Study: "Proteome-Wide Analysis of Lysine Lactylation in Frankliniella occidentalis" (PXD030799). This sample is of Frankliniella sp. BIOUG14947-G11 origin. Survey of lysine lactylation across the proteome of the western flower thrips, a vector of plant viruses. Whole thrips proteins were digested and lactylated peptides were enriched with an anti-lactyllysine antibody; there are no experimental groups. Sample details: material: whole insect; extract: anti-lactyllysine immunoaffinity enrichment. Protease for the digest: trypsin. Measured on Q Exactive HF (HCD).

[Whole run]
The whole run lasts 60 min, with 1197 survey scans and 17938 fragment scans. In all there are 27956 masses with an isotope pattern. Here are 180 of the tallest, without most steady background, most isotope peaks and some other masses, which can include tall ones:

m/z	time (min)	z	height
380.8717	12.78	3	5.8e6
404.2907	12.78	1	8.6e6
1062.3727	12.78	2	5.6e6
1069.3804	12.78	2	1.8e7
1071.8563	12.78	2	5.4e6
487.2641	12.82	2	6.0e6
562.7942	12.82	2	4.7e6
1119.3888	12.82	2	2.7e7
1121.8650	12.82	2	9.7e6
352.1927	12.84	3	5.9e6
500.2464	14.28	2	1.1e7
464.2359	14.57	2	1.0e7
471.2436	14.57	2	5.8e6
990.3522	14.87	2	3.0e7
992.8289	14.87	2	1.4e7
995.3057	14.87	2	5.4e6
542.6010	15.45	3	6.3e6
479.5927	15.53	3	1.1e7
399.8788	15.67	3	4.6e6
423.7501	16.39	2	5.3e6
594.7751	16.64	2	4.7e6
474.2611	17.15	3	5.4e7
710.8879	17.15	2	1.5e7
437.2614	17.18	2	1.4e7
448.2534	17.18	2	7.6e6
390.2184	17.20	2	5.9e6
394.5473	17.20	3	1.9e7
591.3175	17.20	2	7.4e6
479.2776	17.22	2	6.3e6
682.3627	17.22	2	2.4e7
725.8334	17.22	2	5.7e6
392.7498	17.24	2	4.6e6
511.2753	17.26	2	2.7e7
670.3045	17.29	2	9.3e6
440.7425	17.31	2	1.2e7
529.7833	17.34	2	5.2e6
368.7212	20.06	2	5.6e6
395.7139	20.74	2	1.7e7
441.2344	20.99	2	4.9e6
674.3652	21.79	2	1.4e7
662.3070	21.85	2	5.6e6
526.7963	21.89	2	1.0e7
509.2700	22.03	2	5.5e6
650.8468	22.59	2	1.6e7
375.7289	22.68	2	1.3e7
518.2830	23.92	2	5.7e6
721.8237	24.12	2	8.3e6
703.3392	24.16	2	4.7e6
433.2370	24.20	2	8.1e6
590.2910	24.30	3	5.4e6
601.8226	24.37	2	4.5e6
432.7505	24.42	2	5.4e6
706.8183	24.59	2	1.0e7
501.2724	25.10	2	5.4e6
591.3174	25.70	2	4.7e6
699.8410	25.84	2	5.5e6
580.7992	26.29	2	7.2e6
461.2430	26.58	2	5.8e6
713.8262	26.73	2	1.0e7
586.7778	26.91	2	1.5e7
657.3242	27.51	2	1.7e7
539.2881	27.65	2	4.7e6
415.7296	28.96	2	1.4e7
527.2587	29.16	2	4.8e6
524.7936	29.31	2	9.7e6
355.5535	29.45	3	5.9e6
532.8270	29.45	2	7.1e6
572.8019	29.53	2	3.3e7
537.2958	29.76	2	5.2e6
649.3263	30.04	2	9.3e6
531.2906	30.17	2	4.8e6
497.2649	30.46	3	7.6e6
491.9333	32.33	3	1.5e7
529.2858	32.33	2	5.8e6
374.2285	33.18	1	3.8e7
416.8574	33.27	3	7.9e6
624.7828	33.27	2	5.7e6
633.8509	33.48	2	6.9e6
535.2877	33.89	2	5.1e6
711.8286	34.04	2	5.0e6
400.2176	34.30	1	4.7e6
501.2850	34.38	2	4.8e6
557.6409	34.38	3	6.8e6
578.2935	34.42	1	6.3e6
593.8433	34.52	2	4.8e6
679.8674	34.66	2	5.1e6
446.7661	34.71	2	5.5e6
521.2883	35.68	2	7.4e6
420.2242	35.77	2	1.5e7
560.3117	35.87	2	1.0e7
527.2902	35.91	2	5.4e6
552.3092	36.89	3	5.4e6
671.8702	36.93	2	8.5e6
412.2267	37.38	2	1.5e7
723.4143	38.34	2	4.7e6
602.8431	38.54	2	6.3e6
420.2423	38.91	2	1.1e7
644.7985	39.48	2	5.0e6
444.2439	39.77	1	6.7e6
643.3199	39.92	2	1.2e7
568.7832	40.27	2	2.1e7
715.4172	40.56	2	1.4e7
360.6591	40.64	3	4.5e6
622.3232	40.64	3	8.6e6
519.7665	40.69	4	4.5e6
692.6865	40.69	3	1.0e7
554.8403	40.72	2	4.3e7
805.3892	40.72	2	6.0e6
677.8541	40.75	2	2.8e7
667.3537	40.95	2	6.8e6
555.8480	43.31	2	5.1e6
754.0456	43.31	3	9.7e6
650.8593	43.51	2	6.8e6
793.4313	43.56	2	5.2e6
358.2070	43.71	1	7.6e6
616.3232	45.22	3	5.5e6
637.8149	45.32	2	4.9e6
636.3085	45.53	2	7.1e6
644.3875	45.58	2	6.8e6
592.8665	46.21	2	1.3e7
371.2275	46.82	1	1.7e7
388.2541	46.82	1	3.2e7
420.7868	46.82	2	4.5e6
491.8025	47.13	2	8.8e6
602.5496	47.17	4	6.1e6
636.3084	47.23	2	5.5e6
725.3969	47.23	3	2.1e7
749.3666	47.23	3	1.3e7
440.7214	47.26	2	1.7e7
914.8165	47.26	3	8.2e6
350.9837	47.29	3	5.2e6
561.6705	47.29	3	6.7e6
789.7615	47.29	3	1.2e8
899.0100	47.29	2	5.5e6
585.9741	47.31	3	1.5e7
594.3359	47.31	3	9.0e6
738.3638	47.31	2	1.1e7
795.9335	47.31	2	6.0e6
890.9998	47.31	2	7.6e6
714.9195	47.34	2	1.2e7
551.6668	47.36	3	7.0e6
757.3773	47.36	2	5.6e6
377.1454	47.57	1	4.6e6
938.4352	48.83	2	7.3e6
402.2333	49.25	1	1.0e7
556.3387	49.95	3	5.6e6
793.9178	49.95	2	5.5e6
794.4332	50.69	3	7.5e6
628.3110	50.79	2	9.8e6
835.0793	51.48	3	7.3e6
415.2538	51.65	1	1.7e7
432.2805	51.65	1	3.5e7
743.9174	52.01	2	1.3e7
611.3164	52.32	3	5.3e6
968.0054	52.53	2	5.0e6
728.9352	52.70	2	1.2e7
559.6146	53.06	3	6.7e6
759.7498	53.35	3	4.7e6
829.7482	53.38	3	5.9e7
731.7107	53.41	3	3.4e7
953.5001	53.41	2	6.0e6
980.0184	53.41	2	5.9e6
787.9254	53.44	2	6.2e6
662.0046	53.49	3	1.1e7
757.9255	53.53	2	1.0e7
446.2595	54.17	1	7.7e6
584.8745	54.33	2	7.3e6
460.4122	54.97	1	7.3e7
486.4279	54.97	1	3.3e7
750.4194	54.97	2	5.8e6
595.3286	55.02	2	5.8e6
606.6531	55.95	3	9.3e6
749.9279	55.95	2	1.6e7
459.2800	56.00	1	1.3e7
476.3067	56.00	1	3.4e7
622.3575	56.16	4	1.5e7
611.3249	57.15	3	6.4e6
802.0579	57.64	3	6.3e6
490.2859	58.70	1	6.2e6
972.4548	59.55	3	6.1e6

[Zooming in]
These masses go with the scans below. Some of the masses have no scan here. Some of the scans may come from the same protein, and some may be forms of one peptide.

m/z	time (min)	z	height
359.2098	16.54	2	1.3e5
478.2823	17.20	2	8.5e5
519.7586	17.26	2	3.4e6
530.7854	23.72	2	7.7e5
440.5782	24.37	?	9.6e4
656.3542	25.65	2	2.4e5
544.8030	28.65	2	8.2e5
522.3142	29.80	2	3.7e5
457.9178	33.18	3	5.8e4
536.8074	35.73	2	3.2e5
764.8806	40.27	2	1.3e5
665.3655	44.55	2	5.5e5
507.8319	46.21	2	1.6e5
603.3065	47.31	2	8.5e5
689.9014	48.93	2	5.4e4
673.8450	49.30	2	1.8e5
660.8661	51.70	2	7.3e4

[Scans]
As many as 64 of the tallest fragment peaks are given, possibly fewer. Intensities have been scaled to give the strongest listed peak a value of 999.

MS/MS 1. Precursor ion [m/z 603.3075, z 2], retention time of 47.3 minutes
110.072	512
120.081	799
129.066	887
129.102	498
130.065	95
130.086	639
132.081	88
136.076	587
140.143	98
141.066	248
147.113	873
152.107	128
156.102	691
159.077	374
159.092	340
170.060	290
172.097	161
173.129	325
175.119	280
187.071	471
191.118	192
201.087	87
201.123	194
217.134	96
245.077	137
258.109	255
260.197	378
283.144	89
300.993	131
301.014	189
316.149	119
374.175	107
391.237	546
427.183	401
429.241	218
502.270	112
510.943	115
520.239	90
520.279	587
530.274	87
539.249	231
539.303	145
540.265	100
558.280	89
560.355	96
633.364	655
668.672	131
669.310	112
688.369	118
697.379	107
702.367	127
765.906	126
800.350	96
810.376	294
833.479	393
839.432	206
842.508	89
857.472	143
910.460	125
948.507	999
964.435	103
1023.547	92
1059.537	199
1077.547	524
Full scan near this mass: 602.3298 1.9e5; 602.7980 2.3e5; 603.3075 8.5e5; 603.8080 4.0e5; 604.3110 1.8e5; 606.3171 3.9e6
Peak assignments:
  129.066 b2
  129.102 y1-H2O
  130.086 y1-NH3
  147.113 y1
  201.087 int AE
  245.077 int ED
  258.109 b3
  260.197 y2
  316.149 int DK[+72.0211]
  374.175 int LEM
  391.237 y3
  502.270 y4-H2O
  520.279 y4
  530.274 y8-H2O++
  558.280 int EDK[+72.0211]L
  633.364 y5
  669.310 b6-NH3
  833.479 y6
  948.507 y7
  1059.537 y8-H2O
  1077.547 y8
Call: GAEDK[+72.0211]LEMIK, probability 0.90

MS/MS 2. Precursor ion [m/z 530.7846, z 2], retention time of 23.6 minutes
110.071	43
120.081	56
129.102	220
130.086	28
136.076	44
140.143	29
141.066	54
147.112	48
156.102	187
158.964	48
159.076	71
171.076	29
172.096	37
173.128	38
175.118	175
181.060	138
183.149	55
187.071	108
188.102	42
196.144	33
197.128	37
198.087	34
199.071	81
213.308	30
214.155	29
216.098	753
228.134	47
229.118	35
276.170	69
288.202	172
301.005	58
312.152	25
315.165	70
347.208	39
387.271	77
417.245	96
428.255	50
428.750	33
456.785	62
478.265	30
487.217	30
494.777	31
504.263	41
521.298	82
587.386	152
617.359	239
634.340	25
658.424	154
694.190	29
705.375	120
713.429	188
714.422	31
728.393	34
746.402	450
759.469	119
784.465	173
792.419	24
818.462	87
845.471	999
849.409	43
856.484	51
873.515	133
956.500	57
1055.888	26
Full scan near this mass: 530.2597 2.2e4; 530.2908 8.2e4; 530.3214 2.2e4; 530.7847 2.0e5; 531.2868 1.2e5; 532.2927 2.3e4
Peak assignments:
  175.118 y1
  188.102 a2
  198.087 b2-H2O
  199.071 b2-NH3
  216.098 b2
  228.134 int QV
  229.118 int VE
  288.202 y2
  315.165 b3
  417.245 y3
  478.265 y7-H2O++
  617.359 y4
  728.393 y5-H2O
  746.402 y5
  845.471 y6
  956.500 y7-NH3
Call: SQVEK[+72.0211]ELR, probability 0.90

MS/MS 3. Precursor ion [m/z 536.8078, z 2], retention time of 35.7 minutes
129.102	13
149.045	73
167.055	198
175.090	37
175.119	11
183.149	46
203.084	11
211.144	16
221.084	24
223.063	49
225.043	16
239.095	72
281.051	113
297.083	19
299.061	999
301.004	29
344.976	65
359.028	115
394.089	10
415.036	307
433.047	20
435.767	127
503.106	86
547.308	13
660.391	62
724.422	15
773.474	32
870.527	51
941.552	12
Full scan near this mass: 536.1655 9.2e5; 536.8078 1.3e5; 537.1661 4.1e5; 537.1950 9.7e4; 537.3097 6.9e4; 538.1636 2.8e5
Peak assignments:
  129.102 y1-H2O
  175.090 a2
  203.084 b2
  435.767 y7++
  547.308 y4
  660.391 y5
  773.474 y6
  870.527 y7
Call: MAPILK[+72.0211]AEK, probability 0.35

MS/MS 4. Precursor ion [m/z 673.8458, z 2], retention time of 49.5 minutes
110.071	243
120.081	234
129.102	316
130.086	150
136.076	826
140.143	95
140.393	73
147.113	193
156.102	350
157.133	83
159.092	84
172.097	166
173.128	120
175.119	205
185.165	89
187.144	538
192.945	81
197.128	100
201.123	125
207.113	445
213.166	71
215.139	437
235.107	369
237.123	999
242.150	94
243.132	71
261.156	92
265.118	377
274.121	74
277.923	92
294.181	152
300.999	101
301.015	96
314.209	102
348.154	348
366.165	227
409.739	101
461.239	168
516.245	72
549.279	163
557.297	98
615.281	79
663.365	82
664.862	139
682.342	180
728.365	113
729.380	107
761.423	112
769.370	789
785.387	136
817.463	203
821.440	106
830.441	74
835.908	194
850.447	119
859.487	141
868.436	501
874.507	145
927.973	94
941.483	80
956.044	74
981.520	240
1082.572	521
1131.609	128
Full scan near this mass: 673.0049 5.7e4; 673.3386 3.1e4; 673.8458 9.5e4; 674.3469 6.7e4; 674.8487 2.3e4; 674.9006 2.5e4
Peak assignments:
  120.081 imm. F
  129.102 y1-H2O
  130.086 y1-NH3
  136.076 imm. Y
  147.113 y1
  187.144 int TL-CO
  197.128 int TL-H2O
  215.139 int TL
  237.123 a2
  265.118 b2
  294.181 y2
  314.209 int TLV
  348.154 b3-H2O
  366.165 b3
  461.239 b4-H2O
  682.342 y6
  769.370 y7
  868.436 y8
  981.520 y9
  1082.572 y10
Call: TYTLVSSSDVFK, probability 0.99

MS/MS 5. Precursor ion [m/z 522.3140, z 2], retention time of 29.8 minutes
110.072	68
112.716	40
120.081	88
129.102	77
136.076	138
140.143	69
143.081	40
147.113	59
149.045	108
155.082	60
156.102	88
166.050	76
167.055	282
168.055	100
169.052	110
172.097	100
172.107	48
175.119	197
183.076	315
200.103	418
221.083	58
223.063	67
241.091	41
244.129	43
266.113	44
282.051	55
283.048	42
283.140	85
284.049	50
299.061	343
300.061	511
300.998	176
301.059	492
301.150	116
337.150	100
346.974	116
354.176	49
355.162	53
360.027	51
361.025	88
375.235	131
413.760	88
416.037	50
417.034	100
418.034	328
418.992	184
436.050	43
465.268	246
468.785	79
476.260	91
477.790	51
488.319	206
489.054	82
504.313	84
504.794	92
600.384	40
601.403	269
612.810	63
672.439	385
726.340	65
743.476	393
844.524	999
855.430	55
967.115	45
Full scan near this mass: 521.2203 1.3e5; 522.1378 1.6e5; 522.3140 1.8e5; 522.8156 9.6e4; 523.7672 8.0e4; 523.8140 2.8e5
Peak assignments:
  143.081 int AA
  172.107 a2
  175.119 y1
  183.076 b2-NH3
  200.103 b2
  244.129 int TAA
  283.140 b3-H2O
  301.150 b3
  354.176 b4-H2O
  355.162 b4-NH3
  375.235 y2
  413.760 y7-H2O++
  477.790 y8-H2O++
  488.319 y3
  601.403 y4
  672.439 y5
  743.476 y6
  844.524 y7
Call: AQTAALLK[+72.0211]R, probability 0.90

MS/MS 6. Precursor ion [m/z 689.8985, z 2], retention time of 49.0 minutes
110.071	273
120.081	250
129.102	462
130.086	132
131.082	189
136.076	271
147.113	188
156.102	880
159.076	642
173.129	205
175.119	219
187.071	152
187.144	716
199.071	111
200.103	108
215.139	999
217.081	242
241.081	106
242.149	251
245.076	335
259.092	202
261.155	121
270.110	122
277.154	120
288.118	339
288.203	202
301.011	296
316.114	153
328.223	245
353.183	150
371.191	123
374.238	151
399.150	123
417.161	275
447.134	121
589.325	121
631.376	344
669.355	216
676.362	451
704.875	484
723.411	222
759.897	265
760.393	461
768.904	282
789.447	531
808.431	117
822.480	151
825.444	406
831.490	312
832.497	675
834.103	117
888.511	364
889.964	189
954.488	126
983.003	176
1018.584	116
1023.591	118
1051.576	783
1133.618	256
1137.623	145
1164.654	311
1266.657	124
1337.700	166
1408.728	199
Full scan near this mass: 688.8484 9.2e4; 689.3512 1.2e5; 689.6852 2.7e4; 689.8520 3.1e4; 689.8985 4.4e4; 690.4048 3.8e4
Peak assignments:
  129.102 y1-H2O
  130.086 y1-NH3
  136.076 imm. Y
  147.113 y1
  187.144 a2
  215.139 b2
  328.223 b3
  589.325 y4
  676.362 y5
  789.447 y6
  888.511 y7
  1051.576 y8
  1164.654 y9
Call: TLIYVLSK[+72.0211]NQK, probability 0.90

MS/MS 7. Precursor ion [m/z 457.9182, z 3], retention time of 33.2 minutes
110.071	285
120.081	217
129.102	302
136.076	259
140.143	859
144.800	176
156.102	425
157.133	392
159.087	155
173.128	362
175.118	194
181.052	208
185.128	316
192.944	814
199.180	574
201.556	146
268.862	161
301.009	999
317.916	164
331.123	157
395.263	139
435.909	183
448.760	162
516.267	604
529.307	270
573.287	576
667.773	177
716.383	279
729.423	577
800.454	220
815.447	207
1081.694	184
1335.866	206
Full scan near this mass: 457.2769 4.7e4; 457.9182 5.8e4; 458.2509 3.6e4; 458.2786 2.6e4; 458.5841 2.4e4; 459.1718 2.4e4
Peak assignments:
  110.071 imm. H
  120.081 imm. F
  175.118 y1
  199.180 a2
  331.123 int NDT
  516.267 y4
  573.287 y9++
  716.383 y5
  815.447 y6
Call: IINDTVK[+72.0211]HFGR, probability 0.90

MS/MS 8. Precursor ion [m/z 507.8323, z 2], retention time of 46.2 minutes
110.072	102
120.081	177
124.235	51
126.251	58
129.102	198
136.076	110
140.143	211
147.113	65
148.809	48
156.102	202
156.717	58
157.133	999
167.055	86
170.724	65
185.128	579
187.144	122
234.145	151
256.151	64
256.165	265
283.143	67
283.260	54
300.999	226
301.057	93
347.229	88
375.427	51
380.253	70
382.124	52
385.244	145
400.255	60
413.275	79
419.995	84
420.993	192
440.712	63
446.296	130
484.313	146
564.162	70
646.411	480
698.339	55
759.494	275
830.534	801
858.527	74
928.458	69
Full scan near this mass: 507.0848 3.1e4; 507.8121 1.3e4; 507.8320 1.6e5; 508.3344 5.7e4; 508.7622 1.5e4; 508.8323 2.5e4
Peak assignments:
  129.102 y1-H2O
  147.113 y1
  157.133 a2
  185.128 b2
  234.145 y2
  256.165 b3
  347.229 y3
  380.253 y6++
  385.244 int AIK[+72.0211]
  413.275 int IK[+72.0211]V
  446.296 y4
  484.313 int AIK[+72.0211]V
  646.411 y5
  759.494 y6
  830.534 y7
Call: ALAIK[+72.0211]VLSK, probability 0.90

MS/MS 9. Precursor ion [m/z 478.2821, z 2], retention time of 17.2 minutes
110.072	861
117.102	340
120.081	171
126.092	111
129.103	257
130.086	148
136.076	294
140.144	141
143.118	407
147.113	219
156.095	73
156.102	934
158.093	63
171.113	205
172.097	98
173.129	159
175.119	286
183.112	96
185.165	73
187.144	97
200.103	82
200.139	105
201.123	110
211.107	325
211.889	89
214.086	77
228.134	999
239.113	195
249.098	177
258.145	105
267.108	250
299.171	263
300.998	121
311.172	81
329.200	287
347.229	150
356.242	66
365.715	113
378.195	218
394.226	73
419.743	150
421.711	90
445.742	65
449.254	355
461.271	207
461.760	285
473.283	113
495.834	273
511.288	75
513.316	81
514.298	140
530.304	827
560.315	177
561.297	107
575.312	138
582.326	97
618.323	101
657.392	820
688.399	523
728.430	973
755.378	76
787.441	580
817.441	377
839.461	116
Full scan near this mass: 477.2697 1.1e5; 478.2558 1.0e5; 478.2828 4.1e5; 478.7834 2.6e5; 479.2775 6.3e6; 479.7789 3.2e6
Peak assignments:
  129.103 y1-H2O
  130.086 y1-NH3
  147.113 y1
  200.139 a2
  211.107 b2-NH3
  228.134 b2
  299.171 b3
  311.172 int PVN
  329.200 y5++
  347.229 y2
  461.271 y3
  511.288 int PVNK[+72.0211]
  657.392 y5
  728.430 y6
  839.461 y7-NH3
Call: VQAPVNK[+72.0211]K, probability 0.90

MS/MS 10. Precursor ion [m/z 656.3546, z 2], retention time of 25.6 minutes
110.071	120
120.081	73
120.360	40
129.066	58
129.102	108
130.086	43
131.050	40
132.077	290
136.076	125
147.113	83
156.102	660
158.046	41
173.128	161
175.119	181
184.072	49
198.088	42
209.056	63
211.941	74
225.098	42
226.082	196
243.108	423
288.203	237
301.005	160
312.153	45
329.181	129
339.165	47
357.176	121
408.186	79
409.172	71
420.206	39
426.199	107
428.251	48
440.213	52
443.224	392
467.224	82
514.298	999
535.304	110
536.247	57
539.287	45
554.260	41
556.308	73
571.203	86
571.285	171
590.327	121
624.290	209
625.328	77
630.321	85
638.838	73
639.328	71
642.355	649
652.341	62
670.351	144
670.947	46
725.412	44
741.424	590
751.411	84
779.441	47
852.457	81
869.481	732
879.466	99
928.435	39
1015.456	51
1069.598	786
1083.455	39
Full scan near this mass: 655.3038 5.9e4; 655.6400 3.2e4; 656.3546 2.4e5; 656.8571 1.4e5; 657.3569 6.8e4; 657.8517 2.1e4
Peak assignments:
  175.119 y1
  225.098 b2-H2O
  226.082 b2-NH3
  243.108 b2
  288.203 y2
  329.181 int QK[+72.0211]
  426.199 b3-NH3
  428.251 int K[+72.0211]QV
  443.224 b3
  514.298 y4
  535.304 y8++
  554.260 b4-NH3
  556.308 int QK[+72.0211]QV
  571.285 b4
  590.327 y9-H2O++
  625.328 y5-NH3
  642.355 y5
  652.341 b5-H2O
  670.351 b5
  741.424 y6
  852.457 y7-NH3
  869.481 y7
  1069.598 y8
Call: NQK[+72.0211]QVQPEIR, probability 0.90

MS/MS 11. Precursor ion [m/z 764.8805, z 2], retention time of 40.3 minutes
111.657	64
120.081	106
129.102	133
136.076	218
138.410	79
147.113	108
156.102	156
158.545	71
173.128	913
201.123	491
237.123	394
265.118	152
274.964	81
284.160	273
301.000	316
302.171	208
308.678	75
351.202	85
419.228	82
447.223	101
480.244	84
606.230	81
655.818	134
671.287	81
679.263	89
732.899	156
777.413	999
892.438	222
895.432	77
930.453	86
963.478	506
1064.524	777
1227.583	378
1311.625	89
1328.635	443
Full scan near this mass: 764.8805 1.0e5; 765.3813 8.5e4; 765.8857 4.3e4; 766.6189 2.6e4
Peak assignments:
  120.081 imm. F
  129.102 y1-H2O
  136.076 imm. Y
  147.113 y1
  173.128 a2
  201.123 b2
  237.123 int TY-CO
  265.118 int TY
  284.160 b3-H2O
  302.171 b3
  351.202 y3
  447.223 b4-H2O
  480.244 y4
  655.818 y11-H2O++
  777.413 y6
  892.438 y7
  963.478 y8
  1064.524 y9
  1227.583 y10
  1328.635 y11
Call: TVTYTADPK[+72.0211]EGFK, probability 0.90

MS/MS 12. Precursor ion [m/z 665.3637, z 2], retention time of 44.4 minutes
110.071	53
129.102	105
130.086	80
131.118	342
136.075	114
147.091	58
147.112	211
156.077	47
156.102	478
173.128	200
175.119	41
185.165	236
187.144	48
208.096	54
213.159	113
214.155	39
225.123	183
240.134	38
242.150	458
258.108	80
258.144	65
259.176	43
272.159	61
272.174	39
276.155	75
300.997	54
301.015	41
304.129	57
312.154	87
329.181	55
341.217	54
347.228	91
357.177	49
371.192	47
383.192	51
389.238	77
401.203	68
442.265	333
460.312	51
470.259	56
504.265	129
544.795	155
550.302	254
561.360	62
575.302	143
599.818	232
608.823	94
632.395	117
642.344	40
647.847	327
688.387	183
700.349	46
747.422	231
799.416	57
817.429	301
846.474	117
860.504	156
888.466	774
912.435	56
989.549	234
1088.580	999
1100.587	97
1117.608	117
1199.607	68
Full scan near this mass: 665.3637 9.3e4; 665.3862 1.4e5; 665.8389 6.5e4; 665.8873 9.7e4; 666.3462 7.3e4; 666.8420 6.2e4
Peak assignments:
  129.102 y1-H2O
  130.086 y1-NH3
  147.112 y1
  214.155 a2
  225.123 b2-NH3
  242.150 b2
  258.144 y2-H2O
  272.159 int K[+72.0211]A
  276.155 y2
  329.181 int QK[+72.0211]
  383.192 int K[+72.0211]AE-H2O
  389.238 y3
  401.203 int K[+72.0211]AE
  442.265 b3
  504.265 y4
  544.795 y9++
  575.302 y5
  599.818 y10-H2O++
  608.823 y10++
  642.344 b5
  688.387 y6
  799.416 y7-H2O
  817.429 y7
  888.466 y8
  1088.580 y9
  1199.607 y10-NH3
Call: LQK[+72.0211]AELADLEK, probability 0.90

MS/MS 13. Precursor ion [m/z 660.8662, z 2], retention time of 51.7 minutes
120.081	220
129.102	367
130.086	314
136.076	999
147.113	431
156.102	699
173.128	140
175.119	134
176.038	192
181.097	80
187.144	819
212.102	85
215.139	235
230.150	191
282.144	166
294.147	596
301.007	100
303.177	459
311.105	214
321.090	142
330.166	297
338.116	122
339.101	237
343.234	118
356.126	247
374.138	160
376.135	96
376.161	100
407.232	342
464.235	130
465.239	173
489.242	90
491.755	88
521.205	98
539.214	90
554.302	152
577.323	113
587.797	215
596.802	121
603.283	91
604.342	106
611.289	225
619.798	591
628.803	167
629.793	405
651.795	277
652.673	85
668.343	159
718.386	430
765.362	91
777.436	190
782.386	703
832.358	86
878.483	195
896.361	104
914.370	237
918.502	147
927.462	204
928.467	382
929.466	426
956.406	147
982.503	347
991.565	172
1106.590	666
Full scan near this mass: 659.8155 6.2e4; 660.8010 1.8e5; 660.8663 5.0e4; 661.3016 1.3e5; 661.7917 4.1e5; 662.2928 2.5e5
Peak assignments:
  129.102 y1-H2O
  130.086 y1-NH3
  147.113 y1
  187.144 a2
  215.139 b2
  330.166 b3
  464.235 y4
  577.323 y5
  777.436 y6
  878.483 y7
  991.565 y8
  1106.590 y9
Call: TLDLTK[+72.0211]LTSEK, probability 0.90

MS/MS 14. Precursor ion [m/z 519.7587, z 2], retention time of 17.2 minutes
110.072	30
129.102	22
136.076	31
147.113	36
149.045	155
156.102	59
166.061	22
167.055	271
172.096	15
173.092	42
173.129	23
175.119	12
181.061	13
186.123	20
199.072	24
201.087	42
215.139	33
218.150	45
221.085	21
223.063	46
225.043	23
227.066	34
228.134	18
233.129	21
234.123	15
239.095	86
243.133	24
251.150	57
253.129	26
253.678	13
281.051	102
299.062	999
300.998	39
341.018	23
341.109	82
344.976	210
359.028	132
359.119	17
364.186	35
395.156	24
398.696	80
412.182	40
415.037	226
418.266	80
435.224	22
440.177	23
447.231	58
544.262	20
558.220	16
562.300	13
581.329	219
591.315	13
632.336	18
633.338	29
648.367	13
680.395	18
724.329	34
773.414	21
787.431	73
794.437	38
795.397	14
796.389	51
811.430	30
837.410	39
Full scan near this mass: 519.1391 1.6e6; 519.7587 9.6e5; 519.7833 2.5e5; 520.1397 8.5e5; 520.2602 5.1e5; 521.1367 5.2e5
Peak assignments:
  129.102 y1-H2O
  136.076 imm. Y
  147.113 y1
  218.150 y2
  227.066 b2-H2O
  341.109 b3-H2O
  359.119 b3
  418.266 y3
  440.177 b4-H2O
  581.329 y4
  680.395 y5
  794.437 y6
Call: EDNVYK[+72.0211]AK, probability 0.90

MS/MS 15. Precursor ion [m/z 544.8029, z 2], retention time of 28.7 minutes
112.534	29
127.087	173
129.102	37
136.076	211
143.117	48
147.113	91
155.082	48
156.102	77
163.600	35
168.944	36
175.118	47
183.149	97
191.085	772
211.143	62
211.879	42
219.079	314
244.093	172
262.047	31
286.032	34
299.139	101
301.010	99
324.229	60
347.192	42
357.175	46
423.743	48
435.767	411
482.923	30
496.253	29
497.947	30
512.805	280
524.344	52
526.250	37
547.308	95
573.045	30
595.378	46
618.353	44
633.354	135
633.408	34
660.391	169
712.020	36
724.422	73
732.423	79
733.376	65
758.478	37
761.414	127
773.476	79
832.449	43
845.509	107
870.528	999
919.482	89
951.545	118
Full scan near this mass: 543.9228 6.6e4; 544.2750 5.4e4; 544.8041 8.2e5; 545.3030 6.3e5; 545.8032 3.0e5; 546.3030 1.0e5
Peak assignments:
  129.102 y1-H2O
  147.113 y1
  155.082 b2-CH4SO
  183.149 int PI-CO
  191.085 a2
  211.143 int PI
  219.079 b2
  324.229 int PIL
  347.192 y3
  435.767 y7++
  512.805 prec-CH4SO++
  524.344 int PILK[+72.0211]
  547.308 y4
  595.378 int PILK[+72.0211]A
  660.391 y5
  724.422 int PILK[+72.0211]AE
  773.476 y6
  870.528 y7
Call: M[+15.9949]APILK[+72.0211]AEK, probability 0.90

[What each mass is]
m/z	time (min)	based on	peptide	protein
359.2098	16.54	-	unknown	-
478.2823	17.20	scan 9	VQAPVNK[+72.0211]K	Zinc finger RNA-binding protein-like (A0A6J1SHI4)
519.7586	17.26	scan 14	EDNVYK[+72.0211]AK	14-3-3 protein epsilon (A0A6J1SUP0)
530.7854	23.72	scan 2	SQVEK[+72.0211]ELR	14-3-3 protein epsilon (A0A6J1SUP0)
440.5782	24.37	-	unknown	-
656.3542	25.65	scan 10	NQK[+72.0211]QVQPEIR	Zinc finger RNA-binding protein-like (A0A6J1SHI4)
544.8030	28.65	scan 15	M[+15.9949]APILK[+72.0211]AEK	ATP synthase F(0) complex subunit e, mitochondrial (A0A6J1S548)
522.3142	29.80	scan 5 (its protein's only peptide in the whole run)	AQTAALLK[+72.0211]R	Myristoylated alanine-rich C-kinase substrate-like (A0A9C6WX68) (rests on one peptide)
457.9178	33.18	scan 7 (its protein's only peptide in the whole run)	IINDTVK[+72.0211]HFGR	Uncharacterized oxidoreductase TM_0325 (A0A6J1SVM5) (rests on one peptide)
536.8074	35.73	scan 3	MAPILK[+72.0211]AEK (only a guess)	ATP synthase F(0) complex subunit e, mitochondrial (A0A6J1S548), if the peptide is right
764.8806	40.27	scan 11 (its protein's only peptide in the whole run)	TVTYTADPK[+72.0211]EGFK	Cuticle protein (A0A9C6XSI4) (rests on one peptide)
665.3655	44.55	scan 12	LQK[+72.0211]AELADLEK	ATP synthase F(0) complex subunit e, mitochondrial (A0A6J1S548)
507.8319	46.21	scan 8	ALAIK[+72.0211]VLSK	Proteasome subunit alpha type (A0A6J1SD22)
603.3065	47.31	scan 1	GAEDK[+72.0211]LEMIK	14-3-3 protein epsilon (A0A6J1SUP0)
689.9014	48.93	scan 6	TLIYVLSK[+72.0211]NQK	Zinc finger RNA-binding protein-like (A0A6J1SHI4)
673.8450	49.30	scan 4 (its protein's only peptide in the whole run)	TYTLVSSSDVFK	Lysosome-associated membrane glycoprotein 5 (A0A9C6XQ08) (rests on one peptide)
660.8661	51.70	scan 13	TLDLTK[+72.0211]LTSEK	Proteasome subunit alpha type (A0A6J1SD22)

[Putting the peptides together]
- Scans 1, 2 and 14: 3 peptides of 14-3-3 protein epsilon (LOC113210698, A0A6J1SUP0, Frankliniella occidentalis). These scans cover residues 5-12, 74-83 and 87-94 of its 266 residues.
- Scans 6, 9 and 10: 3 peptides of Zinc finger RNA-binding protein-like (LOC113207904, A0A6J1SHI4, Frankliniella occidentalis). These scans cover residues 271-278 and 309-326 of its 507 residues.
- Scans 8 and 13: 2 peptides of Proteasome subunit alpha type (LOC113206638, A0A6J1SD22, Frankliniella occidentalis). These scans cover residues 191-210 of its 257 residues.
- Scans 12 and 15: 2 peptides of ATP synthase F(0) complex subunit e, mitochondrial (LOC113203720, A0A6J1S548, Frankliniella occidentalis). These scans cover residues 57-65 and 68-78 of its 85 residues. Scan 3 may belong here too.